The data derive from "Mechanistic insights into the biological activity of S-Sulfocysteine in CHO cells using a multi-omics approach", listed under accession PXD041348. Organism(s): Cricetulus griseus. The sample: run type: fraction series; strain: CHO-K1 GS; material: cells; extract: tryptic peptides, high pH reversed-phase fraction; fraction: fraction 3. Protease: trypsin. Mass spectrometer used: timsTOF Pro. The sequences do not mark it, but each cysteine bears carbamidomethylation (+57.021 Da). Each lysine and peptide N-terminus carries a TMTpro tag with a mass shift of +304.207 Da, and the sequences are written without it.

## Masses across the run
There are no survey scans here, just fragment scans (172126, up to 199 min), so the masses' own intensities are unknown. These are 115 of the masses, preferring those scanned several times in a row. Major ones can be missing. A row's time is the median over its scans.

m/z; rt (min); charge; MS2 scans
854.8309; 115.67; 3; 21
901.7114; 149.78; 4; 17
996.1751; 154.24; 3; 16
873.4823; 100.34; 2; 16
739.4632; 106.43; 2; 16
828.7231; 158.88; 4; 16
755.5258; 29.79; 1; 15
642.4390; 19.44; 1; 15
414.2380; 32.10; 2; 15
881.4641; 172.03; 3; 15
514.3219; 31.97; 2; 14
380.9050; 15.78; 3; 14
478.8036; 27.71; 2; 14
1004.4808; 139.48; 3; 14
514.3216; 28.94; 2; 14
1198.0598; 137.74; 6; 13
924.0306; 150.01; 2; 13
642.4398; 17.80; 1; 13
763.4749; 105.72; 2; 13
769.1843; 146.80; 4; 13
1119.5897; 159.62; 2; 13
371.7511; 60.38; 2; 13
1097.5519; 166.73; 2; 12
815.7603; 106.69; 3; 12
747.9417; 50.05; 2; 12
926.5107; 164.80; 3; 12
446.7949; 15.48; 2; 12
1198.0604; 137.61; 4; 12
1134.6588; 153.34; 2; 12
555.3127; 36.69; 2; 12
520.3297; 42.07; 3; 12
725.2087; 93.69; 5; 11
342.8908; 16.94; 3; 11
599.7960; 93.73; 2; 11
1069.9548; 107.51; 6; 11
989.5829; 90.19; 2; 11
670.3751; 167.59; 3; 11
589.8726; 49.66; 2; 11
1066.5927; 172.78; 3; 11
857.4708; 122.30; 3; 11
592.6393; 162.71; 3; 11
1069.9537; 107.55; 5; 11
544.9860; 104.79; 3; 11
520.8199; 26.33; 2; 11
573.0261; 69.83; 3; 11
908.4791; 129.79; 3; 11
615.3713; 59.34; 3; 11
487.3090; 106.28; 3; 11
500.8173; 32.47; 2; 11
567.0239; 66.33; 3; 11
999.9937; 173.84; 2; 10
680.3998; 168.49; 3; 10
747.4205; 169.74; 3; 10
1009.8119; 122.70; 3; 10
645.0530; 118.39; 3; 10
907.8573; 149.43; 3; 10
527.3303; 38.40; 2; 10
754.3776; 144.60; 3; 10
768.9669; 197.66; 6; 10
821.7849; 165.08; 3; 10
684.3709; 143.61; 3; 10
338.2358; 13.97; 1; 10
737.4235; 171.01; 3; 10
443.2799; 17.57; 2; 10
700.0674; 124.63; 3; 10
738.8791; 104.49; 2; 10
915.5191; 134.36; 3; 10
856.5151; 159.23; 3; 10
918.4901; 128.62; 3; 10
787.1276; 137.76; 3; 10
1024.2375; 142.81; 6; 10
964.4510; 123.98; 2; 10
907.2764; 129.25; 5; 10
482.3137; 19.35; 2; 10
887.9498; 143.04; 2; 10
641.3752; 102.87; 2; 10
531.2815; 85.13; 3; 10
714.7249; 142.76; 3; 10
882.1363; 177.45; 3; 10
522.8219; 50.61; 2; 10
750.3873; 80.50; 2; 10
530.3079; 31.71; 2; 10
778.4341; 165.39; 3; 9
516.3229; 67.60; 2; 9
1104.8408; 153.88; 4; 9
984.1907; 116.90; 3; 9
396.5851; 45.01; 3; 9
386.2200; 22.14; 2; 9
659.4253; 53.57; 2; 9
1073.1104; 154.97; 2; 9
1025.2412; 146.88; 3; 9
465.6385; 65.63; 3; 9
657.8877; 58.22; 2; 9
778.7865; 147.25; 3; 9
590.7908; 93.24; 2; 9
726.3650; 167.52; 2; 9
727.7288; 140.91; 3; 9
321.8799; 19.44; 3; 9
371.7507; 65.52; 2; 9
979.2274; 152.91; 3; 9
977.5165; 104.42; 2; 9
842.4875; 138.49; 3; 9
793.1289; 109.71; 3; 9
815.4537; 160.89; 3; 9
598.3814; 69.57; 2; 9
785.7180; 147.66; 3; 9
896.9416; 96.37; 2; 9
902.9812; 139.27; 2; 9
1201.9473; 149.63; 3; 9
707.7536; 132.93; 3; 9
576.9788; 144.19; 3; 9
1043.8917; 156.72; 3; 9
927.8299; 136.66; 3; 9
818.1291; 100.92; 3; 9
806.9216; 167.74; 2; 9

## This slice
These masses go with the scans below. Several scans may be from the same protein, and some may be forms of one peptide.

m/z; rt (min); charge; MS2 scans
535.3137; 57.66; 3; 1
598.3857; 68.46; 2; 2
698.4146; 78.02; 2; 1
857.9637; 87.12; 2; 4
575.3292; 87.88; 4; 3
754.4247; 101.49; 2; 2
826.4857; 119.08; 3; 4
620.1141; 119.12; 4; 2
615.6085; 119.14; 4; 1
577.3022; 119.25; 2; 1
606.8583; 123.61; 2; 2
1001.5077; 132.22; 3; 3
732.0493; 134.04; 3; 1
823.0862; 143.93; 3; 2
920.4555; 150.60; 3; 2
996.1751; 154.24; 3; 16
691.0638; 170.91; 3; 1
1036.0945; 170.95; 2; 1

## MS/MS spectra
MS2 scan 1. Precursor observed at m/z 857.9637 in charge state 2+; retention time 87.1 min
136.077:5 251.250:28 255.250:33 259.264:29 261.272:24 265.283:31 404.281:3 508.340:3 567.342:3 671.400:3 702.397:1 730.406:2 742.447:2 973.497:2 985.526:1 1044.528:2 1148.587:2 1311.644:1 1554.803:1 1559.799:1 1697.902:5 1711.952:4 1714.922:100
Candidates, best first:
#1 VYYENAYGK, 0.90
Source protein: Thioredoxin reductase 1, cytoplasmic (A0A8C2M8P0)
Assignments: 136.08 imm Y | 404.28 b1 | 508.34 y2 | 567.34 b2 | 671.40 y3 | 730.41 b3 | 742.45 y4 | 973.50 b5 | 985.53 y6 | 1044.53 b6 | 1148.59 y7 | 1311.64 y8 | 1714.92 precursor

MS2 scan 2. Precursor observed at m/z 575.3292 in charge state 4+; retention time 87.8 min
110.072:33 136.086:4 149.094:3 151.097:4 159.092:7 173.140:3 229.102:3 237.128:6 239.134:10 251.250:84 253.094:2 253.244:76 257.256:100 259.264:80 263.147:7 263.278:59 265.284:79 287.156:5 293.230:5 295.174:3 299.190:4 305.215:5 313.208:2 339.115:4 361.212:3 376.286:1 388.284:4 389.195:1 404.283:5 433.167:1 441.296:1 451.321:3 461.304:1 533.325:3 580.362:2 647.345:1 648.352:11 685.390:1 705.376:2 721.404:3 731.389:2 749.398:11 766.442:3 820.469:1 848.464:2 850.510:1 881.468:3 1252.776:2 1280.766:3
Candidates, best first:
#1 VEDTVKHDWEK, 0.90
Source protein: Thioredoxin reductase 1, cytoplasmic (A0A8C2M8P0)
Assignments: 110.07 imm H | 159.09 imm W | 305.22 intact tag | 376.29 a1 | 404.28 b1 | 451.32 y1 | 533.33 b2 | 580.36 y2 | 648.35 b3 | 721.40 a4 | 731.39 b4-H2O | 749.40 b4 | 766.44 y3 | 820.47 a5 | 848.46 b5 | 881.47 y4 | 1252.78 a6 | 1280.77 b6

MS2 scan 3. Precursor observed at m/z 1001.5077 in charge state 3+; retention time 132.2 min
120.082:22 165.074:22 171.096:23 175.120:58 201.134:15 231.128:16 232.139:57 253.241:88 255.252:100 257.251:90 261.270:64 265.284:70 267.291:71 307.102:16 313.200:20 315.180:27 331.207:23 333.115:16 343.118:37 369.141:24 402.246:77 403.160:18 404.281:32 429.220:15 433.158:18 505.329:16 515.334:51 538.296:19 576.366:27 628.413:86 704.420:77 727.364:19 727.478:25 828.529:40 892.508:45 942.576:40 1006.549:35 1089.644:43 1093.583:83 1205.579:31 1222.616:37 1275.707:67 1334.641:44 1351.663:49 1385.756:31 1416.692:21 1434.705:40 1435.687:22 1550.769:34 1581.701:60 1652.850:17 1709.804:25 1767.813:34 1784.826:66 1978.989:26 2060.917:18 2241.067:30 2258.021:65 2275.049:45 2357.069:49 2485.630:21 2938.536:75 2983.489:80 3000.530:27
Candidates, best first:
#1 VTAQSTNSEETM[Oxidation]QGEFNTVLLAVGR, 0.99
Source protein: Thioredoxin reductase 1, cytoplasmic (A0A8C2M8P0)
Assignments: 120.08 imm F | 175.12 y1 | 232.14 y2 | 313.20 y3-H2O | 331.21 y3 | 402.25 y4 | 404.28 b1 | 505.33 b2 | 515.33 y5 | 576.37 b3 | 628.41 y6 | 704.42 b4 | 727.48 y7 | 828.53 y8 | 892.51 b6 | 942.58 y9 | 1006.55 b7 | 1089.64 y10 | 1093.58 b8 | 1205.58 b9-NH3 | 1222.62 b9 | 1275.71 y12 | 1334.64 b10-NH3 | 1351.66 b10 | 1385.76 y13-H2O | 1434.71 b11-H2O | 1435.69 b11-NH3 | 1550.77 y14 | 1709.80 b13-H2O | 1767.81 b14-NH3 | 1784.83 b14 | 1978.99 y18-H2O | 2060.92 b16 | 2258.02 b18-H2O | 2357.07 b19-H2O

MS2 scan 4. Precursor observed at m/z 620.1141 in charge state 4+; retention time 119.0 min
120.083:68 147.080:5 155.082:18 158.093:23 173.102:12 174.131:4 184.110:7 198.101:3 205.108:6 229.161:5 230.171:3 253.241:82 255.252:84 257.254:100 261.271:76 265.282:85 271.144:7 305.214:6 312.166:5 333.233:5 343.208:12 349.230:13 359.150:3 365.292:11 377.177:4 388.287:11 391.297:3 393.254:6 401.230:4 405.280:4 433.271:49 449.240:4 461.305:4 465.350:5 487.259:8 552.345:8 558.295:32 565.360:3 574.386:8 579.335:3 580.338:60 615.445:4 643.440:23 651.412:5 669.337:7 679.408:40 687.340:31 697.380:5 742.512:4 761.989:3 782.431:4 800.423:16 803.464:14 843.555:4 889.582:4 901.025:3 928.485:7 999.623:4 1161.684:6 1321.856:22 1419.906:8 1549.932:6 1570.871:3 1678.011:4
Candidates, best first:
#1 QFVPIKVEQIEAGTPGR, 0.99
Source protein: Thioredoxin reductase 1, cytoplasmic (A0A8C2M8P0)
Assignments: 120.08 imm F | 158.09 y1-NH3 | 305.21 intact tag | 312.17 y3-NH3 | 405.28 a1 | 433.27 b1 | 487.26 y5 | 552.35 a2 | 558.30 y6 | 580.34 b2 | 643.44 int(PIK) | 651.41 a3 | 679.41 b3 | 687.34 y7 | 742.51 int(VPIK) | 800.42 y8 | 928.49 y9 | 1321.86 b6 | 1570.87 y12-H2O | 1678.01 b9

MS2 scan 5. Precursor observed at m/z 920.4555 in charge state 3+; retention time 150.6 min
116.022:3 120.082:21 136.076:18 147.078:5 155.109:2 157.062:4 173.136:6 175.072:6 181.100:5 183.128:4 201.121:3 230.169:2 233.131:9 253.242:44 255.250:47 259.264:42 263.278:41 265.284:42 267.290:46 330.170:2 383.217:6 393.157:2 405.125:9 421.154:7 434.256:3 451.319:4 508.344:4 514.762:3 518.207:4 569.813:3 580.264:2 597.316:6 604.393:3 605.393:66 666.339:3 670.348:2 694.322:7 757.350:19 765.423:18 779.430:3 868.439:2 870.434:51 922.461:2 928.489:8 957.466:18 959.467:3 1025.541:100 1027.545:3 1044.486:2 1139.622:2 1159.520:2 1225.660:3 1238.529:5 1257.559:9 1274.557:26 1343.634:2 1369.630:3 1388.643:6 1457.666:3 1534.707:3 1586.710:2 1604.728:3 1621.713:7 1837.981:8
Candidates, best first:
#1 EYCISSDDLFSLPYCPGK, 0.99
Source protein: Thioredoxin reductase 1, cytoplasmic (A0A8C2M8P0)
Assignments: 120.08 imm F | 136.08 imm Y | 147.08 int(SS-CO) | 157.06 int(SS-H2O) | 175.07 int(SS) | 201.12 int(IS) | 383.22 y4²⁺ | 405.13 int(SSDD) | 421.15 int(PYC) | 434.26 b1 | 451.32 y1 | 508.34 y2 | 518.21 int(PYCP) | 569.81 y7²⁺ | 597.32 b2 | 605.39 y3 | 757.35 b3 | 765.42 y4 | 870.43 b4 | 928.49 y5 | 957.47 b5 | 1025.54 y6 | 1044.49 b6 | 1159.52 b7 | 1225.66 y8 | 1274.56 b8 | 1369.63 b9-H2O | 1534.71 b10 | 1621.71 b11

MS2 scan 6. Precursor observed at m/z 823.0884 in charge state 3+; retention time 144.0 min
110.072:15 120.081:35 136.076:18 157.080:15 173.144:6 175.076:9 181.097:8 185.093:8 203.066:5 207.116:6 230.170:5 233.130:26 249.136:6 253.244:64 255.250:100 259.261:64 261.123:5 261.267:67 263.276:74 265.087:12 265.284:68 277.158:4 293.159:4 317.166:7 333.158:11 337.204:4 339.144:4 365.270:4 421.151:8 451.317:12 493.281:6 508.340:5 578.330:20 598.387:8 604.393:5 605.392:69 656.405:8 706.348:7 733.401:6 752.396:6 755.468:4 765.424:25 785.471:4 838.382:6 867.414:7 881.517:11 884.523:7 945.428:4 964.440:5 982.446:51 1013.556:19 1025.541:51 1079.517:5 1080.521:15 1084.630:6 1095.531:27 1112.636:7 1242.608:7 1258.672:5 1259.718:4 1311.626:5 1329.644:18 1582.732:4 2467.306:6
Compared with scan 5, the neutral mass is about 292.10 Da lighter. The peaks in common include scan 5's y1, y2, y3, y4 and y6. Shifted by that mass: that scan's b4 to 578.33 (b2 here), b6 to 752.40 (b4 here), b7 to 867.41 (b5 here), b8 to 982.45 (b6 here), b10 to 1242.61 (b8 here).
Candidates, best first:
#1 CISSDDLFSLPYCPGK, 0.99
Source protein: Thioredoxin reductase 1, cytoplasmic (A0A8C2M8P0)
Assignments: 120.08 imm F | 136.08 imm Y | 421.15 int(PYC) | 451.32 y1 | 508.34 y2 | 578.33 b2 | 605.39 y3 | 752.40 b4 | 765.42 y4 | 867.41 b5 | 964.44 b6-H2O | 982.45 b6 | 1025.54 y6 | 1095.53 b7 | 1242.61 b8 | 1311.63 b9-H2O | 1329.64 b9

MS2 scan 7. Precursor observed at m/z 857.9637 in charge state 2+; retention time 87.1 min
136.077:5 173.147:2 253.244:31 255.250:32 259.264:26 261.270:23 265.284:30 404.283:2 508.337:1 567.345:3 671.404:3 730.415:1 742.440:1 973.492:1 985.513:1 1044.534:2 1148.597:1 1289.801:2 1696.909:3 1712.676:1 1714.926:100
Same precursor as scan 1 and at about the same time. Recurring here: scan 1's b3, b5, b6, y2, y3, y4, y6 and y7.
Candidates, best first:
#1 VYYENAYGK, 0.90
Source protein: Thioredoxin reductase 1, cytoplasmic (A0A8C2M8P0)
Assignments: 136.08 imm Y | 404.28 b1 | 508.34 y2 | 567.35 b2 | 671.40 y3 | 730.42 b3 | 742.44 y4 | 973.49 b5 | 985.51 y6 | 1044.53 b6 | 1148.60 y7 | 1714.93 precursor

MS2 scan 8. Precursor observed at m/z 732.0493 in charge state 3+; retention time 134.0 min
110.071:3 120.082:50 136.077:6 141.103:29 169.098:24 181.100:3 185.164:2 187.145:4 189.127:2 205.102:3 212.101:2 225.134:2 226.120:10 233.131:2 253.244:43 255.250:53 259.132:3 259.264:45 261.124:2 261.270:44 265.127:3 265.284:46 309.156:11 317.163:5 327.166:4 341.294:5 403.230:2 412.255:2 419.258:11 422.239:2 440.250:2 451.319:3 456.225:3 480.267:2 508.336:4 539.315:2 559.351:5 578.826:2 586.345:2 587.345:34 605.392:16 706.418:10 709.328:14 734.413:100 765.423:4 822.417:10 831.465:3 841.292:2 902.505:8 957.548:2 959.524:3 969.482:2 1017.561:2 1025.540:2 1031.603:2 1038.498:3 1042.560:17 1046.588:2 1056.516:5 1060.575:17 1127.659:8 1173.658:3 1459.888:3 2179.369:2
Against scan 6, this peptide measures about 273.12 Da lighter. Recurring here: that scan's y1, y2, y3, y4 and y6. Shifted by that mass: scan 6's b6 to 709.33 (b4 here), b7 to 822.42 (b5 here), b8 to 969.48 (b6 here), b9 to 1056.52 (b7 here).
Candidates, best first:
#1 SSDDLFSLPYCPGK, 0.95
Source protein: Thioredoxin reductase 1, cytoplasmic (A0A8C2M8P0)
Assignments: 120.08 imm F | 136.08 imm Y | 451.32 y1 | 508.34 y2 | 605.39 y3 | 709.33 b4 | 765.42 y4 | 822.42 b5 | 969.48 b6 | 1025.54 y6 | 1038.50 b7-H2O | 1056.52 b7

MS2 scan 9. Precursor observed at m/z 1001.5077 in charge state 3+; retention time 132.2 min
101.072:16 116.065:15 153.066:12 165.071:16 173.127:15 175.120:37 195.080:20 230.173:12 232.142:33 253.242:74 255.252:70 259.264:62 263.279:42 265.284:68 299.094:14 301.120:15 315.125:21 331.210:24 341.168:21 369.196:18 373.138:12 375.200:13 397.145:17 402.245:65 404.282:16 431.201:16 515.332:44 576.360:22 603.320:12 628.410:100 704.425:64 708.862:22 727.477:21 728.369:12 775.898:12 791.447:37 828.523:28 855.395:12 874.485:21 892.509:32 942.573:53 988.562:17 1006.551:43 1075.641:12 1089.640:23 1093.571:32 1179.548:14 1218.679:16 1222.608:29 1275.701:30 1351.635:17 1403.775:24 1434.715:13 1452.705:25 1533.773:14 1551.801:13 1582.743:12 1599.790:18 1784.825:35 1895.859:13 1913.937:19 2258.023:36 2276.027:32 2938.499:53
Same precursor as scan 3 and at about the same time. Shared peaks include scan 3's y4, y5, y6, y7, y8, y9, y10 and y12.
Candidates, best first:
#1 VTAQSTNSEETM[Oxidation]QGEFNTVLLAVGR, 0.99
Source protein: Thioredoxin reductase 1, cytoplasmic (A0A8C2M8P0)
Assignments: 101.07 imm Q | 175.12 y1 | 232.14 y2 | 331.21 y3 | 402.25 y4 | 404.28 b1 | 515.33 y5 | 576.36 b3 | 628.41 y6 | 704.43 b4 | 727.48 y7 | 775.90 y14²⁺ | 791.45 b5 | 828.52 y8 | 874.49 b6-H2O | 892.51 b6 | 942.57 y9 | 1006.55 b7 | 1089.64 y10 | 1093.57 b8 | 1218.68 y11 | 1222.61 b9 | 1275.70 y12 | 1403.78 y13 | 1434.72 b11-H2O | 1452.71 b11 | 1533.77 y14-NH3 | 1582.74 b12-NH3 | 1784.83 b14 | 1895.86 b15-H2O | 2258.02 b18-H2O | 2276.03 b18

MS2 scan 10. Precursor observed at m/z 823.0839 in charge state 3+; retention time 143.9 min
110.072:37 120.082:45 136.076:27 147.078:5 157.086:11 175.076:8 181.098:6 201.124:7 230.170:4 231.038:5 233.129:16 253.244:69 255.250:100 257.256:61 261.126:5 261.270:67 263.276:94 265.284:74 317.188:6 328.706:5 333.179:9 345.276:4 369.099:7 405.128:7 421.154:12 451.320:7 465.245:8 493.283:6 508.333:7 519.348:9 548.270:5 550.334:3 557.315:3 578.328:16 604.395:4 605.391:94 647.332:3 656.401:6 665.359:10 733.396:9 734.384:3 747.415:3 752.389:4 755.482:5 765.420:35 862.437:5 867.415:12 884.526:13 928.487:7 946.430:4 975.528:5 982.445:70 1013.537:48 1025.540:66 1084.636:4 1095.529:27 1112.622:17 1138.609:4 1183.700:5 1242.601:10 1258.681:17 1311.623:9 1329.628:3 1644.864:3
Same precursor as scan 6 and at about the same time. Recurring here: that scan's b7, b8, b9, y1, y2, y3, y4 and y6.
Candidates, best first:
#1 CISSDDLFSLPYCPGK, 0.99
Source protein: Thioredoxin reductase 1, cytoplasmic (A0A8C2M8P0)
Assignments: 120.08 imm F | 136.08 imm Y | 421.15 int(PYC) | 451.32 y1 | 465.25 b1 | 508.33 y2 | 550.33 a2 | 578.33 b2 | 605.39 y3 | 665.36 b3 | 734.38 b4-H2O | 747.42 y4-H2O | 752.39 b4 | 765.42 y4 | 867.42 b5 | 928.49 y5 | 982.45 b6 | 1025.54 y6 | 1095.53 b7 | 1138.61 y7 | 1242.60 b8 | 1311.62 b9-H2O | 1329.63 b9

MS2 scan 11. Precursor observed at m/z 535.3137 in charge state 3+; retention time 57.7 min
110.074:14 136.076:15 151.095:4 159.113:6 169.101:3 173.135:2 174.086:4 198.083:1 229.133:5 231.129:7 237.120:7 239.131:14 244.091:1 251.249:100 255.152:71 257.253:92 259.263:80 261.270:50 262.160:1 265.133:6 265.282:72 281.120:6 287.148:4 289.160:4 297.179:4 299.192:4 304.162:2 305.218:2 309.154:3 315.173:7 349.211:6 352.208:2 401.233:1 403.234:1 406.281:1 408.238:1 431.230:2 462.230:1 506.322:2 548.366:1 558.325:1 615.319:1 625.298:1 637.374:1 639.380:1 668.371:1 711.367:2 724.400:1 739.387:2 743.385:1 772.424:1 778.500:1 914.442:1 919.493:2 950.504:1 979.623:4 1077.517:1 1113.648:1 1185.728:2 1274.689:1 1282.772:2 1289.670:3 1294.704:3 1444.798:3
Candidates, best first:
#1 EKIYSAER, 0.40
Source protein: Thioredoxin reductase 1, cytoplasmic (A0A8C2M8P0), if the peptide is right
Assignments: 136.08 imm Y | 304.16 y2 | 462.23 y4 | 625.30 y5 | 1282.77 b6-H2O

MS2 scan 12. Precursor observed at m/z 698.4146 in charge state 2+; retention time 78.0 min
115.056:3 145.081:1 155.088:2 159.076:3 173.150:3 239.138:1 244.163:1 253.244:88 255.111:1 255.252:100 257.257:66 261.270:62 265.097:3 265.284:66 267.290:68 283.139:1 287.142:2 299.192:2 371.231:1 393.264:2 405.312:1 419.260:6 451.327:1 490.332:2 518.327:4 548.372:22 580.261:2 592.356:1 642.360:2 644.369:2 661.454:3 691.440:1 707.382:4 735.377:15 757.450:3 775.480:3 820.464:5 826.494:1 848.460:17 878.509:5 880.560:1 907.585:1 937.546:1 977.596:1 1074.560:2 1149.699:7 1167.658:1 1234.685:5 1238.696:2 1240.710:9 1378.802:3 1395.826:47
Candidates, best first:
#1 NVGCIPK, 0.70
Source protein: Thioredoxin reductase 1, cytoplasmic (A0A8C2M8P0), if the peptide is right
Assignments: 419.26 b1 | 451.33 y1 | 490.33 a2 | 518.33 b2 | 548.37 y2 | 661.45 y3 | 707.38 a4 | 735.38 b4 | 820.46 a5 | 848.46 b5 | 878.51 y5 | 1395.83 precursor

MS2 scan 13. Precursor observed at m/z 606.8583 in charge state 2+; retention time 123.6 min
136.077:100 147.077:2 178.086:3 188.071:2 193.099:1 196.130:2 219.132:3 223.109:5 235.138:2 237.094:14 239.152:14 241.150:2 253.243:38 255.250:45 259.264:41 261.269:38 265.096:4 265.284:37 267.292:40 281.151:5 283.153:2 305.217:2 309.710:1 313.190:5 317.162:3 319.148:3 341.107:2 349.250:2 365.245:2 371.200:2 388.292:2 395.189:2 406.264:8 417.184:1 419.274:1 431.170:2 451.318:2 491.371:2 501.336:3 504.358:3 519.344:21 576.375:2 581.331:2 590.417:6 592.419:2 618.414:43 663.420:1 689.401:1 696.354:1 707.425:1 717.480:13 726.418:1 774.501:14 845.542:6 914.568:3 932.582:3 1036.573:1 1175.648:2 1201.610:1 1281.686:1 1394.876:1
Candidates, best first:
#1 TLVVGASYV, 0.99
Source protein: Thioredoxin reductase 1, cytoplasmic (A0A8C2M8P0)
Assignments: 136.08 imm Y | 281.15 y2 | 305.22 intact tag | 406.26 b1 | 501.34 b2-H2O | 519.34 b2 | 590.42 a3 | 618.41 b3 | 717.48 b4 | 774.50 b5 | 845.54 b6 | 914.57 b7-H2O | 932.58 b7

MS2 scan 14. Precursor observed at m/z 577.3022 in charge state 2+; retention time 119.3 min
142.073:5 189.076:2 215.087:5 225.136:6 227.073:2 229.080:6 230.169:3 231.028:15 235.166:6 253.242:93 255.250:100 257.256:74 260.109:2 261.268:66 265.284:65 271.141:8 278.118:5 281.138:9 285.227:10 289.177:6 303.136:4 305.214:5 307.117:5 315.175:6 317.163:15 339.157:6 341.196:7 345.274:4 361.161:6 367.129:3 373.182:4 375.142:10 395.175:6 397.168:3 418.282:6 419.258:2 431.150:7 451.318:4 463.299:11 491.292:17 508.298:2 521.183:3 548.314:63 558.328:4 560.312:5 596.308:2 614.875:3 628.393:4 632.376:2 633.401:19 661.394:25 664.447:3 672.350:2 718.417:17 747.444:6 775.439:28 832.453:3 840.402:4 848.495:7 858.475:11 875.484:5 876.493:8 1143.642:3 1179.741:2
Candidates, best first:
#1 WGLGGTCV, 0.98
Source protein: Thioredoxin reductase 1, cytoplasmic (A0A8C2M8P0)
Assignments: 278.12 y2 | 305.21 intact tag | 463.30 a1 | 491.29 b1 | 548.31 b2 | 633.40 a3 | 661.39 b3 | 718.42 b4 | 747.44 a5 | 775.44 b5 | 848.50 a6 | 858.48 b6-H2O | 876.49 b6

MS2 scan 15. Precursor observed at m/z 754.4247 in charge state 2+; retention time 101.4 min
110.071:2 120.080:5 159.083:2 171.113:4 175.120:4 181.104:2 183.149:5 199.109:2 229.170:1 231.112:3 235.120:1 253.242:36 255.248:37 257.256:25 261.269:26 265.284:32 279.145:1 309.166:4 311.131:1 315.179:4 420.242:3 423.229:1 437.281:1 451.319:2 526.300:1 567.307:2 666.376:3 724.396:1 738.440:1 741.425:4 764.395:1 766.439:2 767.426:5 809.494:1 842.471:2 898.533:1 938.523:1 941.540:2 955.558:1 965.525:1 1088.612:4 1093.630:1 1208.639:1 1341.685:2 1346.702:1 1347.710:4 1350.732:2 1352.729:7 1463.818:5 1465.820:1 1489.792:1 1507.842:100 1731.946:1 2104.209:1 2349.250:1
Candidates, best first:
#1 DFVTPTPLGTR, 0.90
Source protein: Thioredoxin reductase 1, cytoplasmic (A0A8C2M8P0)
Assignments: 120.08 imm F | 175.12 y1 | 315.18 y3-H2O | 420.24 b1 | 526.30 y5-NH3 | 567.31 b2 | 666.38 b3 | 724.40 y7-NH3 | 741.43 y7 | 767.43 b4 | 842.47 y8 | 941.54 y9 | 965.53 b6 | 1088.61 y10 | 1507.84 precursor

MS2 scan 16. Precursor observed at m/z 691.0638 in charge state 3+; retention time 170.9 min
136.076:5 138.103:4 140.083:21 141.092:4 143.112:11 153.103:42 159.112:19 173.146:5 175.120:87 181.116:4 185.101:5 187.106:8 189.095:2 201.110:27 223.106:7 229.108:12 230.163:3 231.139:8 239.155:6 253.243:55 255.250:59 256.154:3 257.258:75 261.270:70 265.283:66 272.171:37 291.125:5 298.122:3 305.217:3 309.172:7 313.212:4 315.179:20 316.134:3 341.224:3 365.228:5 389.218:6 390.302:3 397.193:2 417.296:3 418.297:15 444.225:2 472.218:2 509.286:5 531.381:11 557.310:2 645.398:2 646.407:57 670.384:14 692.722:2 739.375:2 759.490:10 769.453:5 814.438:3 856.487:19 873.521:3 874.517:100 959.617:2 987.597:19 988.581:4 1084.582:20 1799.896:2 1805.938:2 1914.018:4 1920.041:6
Candidates, best first:
#1 ILDIDIPMSVGIIDPR, 0.99
Source protein: Transcription factor CP2 (Tfcp2, A0A8C2LW24)
Assignments: 175.12 y1 | 272.17 y2 | 298.12 int(PMS-H2O) | 316.13 int(PMS) | 390.30 a1 | 418.30 b1 | 472.22 int(PMSVG) | 531.38 b2 | 646.41 b3 | 670.38 y6 | 759.49 b4 | 769.45 y7 | 856.49 y8 | 874.52 b5 | 987.60 b6 | 1084.58 y10

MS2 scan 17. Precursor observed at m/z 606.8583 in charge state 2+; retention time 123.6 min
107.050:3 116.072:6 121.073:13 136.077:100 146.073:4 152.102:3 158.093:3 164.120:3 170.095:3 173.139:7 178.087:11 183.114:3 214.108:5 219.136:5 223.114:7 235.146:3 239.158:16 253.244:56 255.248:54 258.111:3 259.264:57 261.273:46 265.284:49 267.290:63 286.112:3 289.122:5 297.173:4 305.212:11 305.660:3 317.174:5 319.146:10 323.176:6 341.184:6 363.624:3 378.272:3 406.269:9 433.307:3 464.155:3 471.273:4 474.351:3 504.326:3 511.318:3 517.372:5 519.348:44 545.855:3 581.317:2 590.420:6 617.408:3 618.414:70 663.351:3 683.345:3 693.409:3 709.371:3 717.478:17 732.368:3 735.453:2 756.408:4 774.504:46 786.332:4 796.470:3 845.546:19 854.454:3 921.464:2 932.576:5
The same precursor as scan 13 and at about the same time. Recurring here: scan 13's b1, b2, b3, b4, b5, b6 and b7.
Candidates, best first:
#1 TLVVGASYV, 0.98
Source protein: Thioredoxin reductase 1, cytoplasmic (A0A8C2M8P0)
Assignments: 136.08 imm Y | 378.27 a1 | 406.27 b1 | 519.35 b2 | 590.42 a3 | 618.41 b3 | 717.48 b4 | 774.50 b5 | 845.55 b6 | 932.58 b7

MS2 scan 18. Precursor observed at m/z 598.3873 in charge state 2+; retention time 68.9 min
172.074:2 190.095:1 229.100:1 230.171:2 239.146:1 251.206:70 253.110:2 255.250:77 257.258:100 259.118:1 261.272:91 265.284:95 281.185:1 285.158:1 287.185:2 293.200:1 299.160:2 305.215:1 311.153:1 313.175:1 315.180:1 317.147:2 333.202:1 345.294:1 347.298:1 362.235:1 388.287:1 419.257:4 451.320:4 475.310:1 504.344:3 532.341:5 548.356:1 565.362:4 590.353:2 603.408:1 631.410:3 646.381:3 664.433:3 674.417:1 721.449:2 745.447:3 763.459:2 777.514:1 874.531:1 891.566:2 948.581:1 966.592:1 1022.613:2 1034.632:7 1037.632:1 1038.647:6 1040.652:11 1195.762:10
Candidates, best first:
#1 GGLAAAK, 0.70
Source protein: Thioredoxin reductase 1, cytoplasmic (A0A8C2M8P0), if the peptide is right
Assignments: 305.22 intact tag | 362.24 b1 | 419.26 b2 | 451.32 y1 | 504.34 a3 | 532.34 b3 | 664.43 y4 | 674.42 b5 | 745.45 b6 | 777.51 y5 | 1195.76 precursor

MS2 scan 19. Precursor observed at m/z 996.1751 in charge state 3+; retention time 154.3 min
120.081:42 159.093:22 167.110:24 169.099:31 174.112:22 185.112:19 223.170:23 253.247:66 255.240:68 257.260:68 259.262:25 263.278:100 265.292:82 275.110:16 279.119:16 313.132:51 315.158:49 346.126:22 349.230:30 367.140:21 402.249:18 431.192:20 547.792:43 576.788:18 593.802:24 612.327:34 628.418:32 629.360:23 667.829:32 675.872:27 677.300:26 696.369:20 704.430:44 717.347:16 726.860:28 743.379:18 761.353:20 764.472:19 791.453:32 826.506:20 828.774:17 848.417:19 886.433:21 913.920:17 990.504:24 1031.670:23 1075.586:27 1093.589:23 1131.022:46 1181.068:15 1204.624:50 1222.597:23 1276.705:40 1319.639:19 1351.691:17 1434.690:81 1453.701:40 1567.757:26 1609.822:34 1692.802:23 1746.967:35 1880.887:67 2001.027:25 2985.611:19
Relative to scan 3, the neutral mass is about 16.00 Da lighter. Shared peaks include scan 3's b4, b8, y4 and y6.
Candidates, best first:
#1 VTAQSTNSEETMQGEFNTVLLAVGR, 0.90
Source protein: Thioredoxin reductase 1, cytoplasmic (A0A8C2M8P0)
Assignments: 120.08 imm F | 346.13 int(SEE) | 402.25 y4 | 431.19 int(QSTN) | 628.42 y6 | 629.36 y12-H2O²⁺ | 704.43 b4 | 990.50 precursor-NH3³⁺ | 1075.59 b8-H2O | 1093.59 b8 | 1204.62 b9-H2O

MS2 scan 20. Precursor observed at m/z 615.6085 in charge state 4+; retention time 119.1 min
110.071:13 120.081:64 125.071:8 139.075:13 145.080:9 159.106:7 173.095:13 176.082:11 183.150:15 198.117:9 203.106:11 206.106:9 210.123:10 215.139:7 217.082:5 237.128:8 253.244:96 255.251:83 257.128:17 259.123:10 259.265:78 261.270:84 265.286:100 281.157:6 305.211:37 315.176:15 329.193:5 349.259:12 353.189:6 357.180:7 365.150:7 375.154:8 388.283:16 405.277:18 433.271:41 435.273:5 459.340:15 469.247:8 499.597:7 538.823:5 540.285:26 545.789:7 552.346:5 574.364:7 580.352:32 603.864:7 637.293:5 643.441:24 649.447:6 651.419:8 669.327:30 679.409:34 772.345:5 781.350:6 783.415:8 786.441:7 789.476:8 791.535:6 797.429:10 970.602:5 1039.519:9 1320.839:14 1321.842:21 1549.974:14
Relative to scan 4, this peptide measures about 18.02 Da lighter. The peaks in common include scan 4's b1, b2, b3 and b6. Moved by the same mass: scan 4's y5 to 469.25, y6 to 540.29, y7 to 669.33.
Candidates, best first:
#1 QFVPIKVEQIEAGT[Dehydrated]PGR, 0.85
Source protein: Thioredoxin reductase 1, cytoplasmic (A0A8C2M8P0)
Assignments: 120.08 imm F | 305.21 intact tag | 329.19 y3 | 405.28 a1 | 433.27 b1 | 469.25 y5 | 540.29 y6 | 552.35 a2 | 580.35 b2 | 643.44 int(PIK) | 651.42 a3 | 669.33 y7 | 679.41 b3 | 789.48 int(KVEQ) | 1039.52 y10 | 1321.84 b6 | 1549.97 b8

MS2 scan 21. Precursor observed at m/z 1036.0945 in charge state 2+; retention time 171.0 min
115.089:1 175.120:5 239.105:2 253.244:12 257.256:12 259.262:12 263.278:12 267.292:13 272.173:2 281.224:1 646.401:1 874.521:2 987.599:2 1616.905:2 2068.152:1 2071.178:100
Same neutral mass as scan 16, at another charge and at about the same time. Shared peaks include that scan's b3, b5, b6, y1 and y2.
Candidates, best first:
#1 ILDIDIPMSVGIIDPR, 0.90
Source protein: Transcription factor CP2 (Tfcp2, A0A8C2LW24)
Assignments: 175.12 y1 | 272.17 y2 | 646.40 b3 | 874.52 b5 | 987.60 b6 | 2071.18 precursor

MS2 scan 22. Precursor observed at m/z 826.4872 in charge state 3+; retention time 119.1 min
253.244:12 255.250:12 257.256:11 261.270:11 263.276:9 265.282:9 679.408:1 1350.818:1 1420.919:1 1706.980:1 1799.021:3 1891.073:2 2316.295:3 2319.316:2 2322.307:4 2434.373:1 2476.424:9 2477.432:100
Candidates, best first:
#1 QFVPIKVEQIEAGTPGR, 0.60
Source protein: Thioredoxin reductase 1, cytoplasmic (A0A8C2M8P0), if the peptide is right
Assignments: 679.41 b3 | 1420.92 b7 | 1799.02 y14 | 2477.43 precursor

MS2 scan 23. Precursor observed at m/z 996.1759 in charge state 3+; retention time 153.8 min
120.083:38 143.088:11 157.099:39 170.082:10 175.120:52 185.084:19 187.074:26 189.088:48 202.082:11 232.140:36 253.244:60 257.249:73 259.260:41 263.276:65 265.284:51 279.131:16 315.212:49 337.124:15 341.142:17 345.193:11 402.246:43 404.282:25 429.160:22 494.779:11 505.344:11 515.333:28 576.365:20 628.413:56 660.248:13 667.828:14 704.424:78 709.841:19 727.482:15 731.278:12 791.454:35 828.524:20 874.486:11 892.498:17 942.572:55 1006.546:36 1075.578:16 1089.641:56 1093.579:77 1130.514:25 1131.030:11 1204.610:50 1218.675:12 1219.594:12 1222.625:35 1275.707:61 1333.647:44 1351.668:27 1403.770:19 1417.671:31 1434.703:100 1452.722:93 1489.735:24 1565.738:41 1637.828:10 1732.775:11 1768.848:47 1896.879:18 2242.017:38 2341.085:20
The same precursor as scan 19. Recurring here: scan 19's b4, b8, y4 and y6.
Candidates, best first:
#1 VTAQSTNSEETMQGEFNTVLLAVGR, 0.99
Source protein: Thioredoxin reductase 1, cytoplasmic (A0A8C2M8P0)
Assignments: 120.08 imm F | 175.12 y1 | 189.09 int(ST) | 202.08 int(NS) | 232.14 y2 | 402.25 y4 | 404.28 b1 | 515.33 y5 | 576.37 b3 | 628.41 y6 | 704.42 b4 | 727.48 y7 | 791.45 b5 | 828.52 y8 | 874.49 b6-H2O | 892.50 b6 | 942.57 y9 | 1006.55 b7 | 1075.58 b8-H2O | 1089.64 y10 | 1093.58 b8 | 1204.61 b9-H2O | 1218.68 y11 | 1222.63 b9 | 1275.71 y12 | 1333.65 b10-H2O | 1351.67 b10 | 1403.77 y13 | 1434.70 b11-H2O | 1452.72 b11 | 1565.74 b12-H2O | 1768.85 b14 | 2242.02 b18-H2O | 2341.09 b19-H2O

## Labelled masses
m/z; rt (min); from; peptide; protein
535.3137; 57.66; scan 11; EKIYSAER (only a guess); Thioredoxin reductase 1, cytoplasmic (A0A8C2M8P0), if the peptide is right
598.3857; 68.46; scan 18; GGLAAAK (uncertain); Thioredoxin reductase 1, cytoplasmic (A0A8C2M8P0), if the peptide is right
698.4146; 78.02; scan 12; NVGCIPK (uncertain); Thioredoxin reductase 1, cytoplasmic (A0A8C2M8P0), if the peptide is right
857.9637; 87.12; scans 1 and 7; VYYENAYGK; Thioredoxin reductase 1, cytoplasmic (A0A8C2M8P0)
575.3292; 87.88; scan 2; VEDTVKHDWEK; Thioredoxin reductase 1, cytoplasmic (A0A8C2M8P0)
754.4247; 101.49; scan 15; DFVTPTPLGTR; Thioredoxin reductase 1, cytoplasmic (A0A8C2M8P0)
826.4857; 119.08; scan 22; QFVPIKVEQIEAGTPGR (uncertain); Thioredoxin reductase 1, cytoplasmic (A0A8C2M8P0), if the peptide is right
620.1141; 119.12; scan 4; QFVPIKVEQIEAGTPGR; Thioredoxin reductase 1, cytoplasmic (A0A8C2M8P0)
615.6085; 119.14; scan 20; QFVPIKVEQIEAGT[Dehydrated]PGR; Thioredoxin reductase 1, cytoplasmic (A0A8C2M8P0)
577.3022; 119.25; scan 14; WGLGGTCV; Thioredoxin reductase 1, cytoplasmic (A0A8C2M8P0)
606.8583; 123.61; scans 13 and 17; TLVVGASYV; Thioredoxin reductase 1, cytoplasmic (A0A8C2M8P0)
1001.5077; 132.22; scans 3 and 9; VTAQSTNSEETM[Oxidation]QGEFNTVLLAVGR; Thioredoxin reductase 1, cytoplasmic (A0A8C2M8P0)
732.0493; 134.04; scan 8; SSDDLFSLPYCPGK; Thioredoxin reductase 1, cytoplasmic (A0A8C2M8P0)
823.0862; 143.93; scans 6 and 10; CISSDDLFSLPYCPGK; Thioredoxin reductase 1, cytoplasmic (A0A8C2M8P0)
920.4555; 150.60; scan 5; EYCISSDDLFSLPYCPGK; Thioredoxin reductase 1, cytoplasmic (A0A8C2M8P0)
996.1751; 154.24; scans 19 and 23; VTAQSTNSEETMQGEFNTVLLAVGR; Thioredoxin reductase 1, cytoplasmic (A0A8C2M8P0)
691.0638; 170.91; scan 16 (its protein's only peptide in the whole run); ILDIDIPMSVGIIDPR; Tfcp2 (rests on one peptide)
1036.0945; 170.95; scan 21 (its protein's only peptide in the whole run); ILDIDIPMSVGIIDPR; Tfcp2 (rests on one peptide)

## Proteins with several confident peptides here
- Scans 1, 2, 3, 4, 5, 6, 7, 8, 9, 10, 13, 14, 15, 17, 19, 20 and 23: 10 peptides of Thioredoxin reductase 1, cytoplasmic (A0A8C2M8P0). These scans cover residues 180-198, 228-238, 263-271, 313-339, 388-404 and 407-431 of its 635 residues. Scans 11, 12, 18 and 22 may belong here too.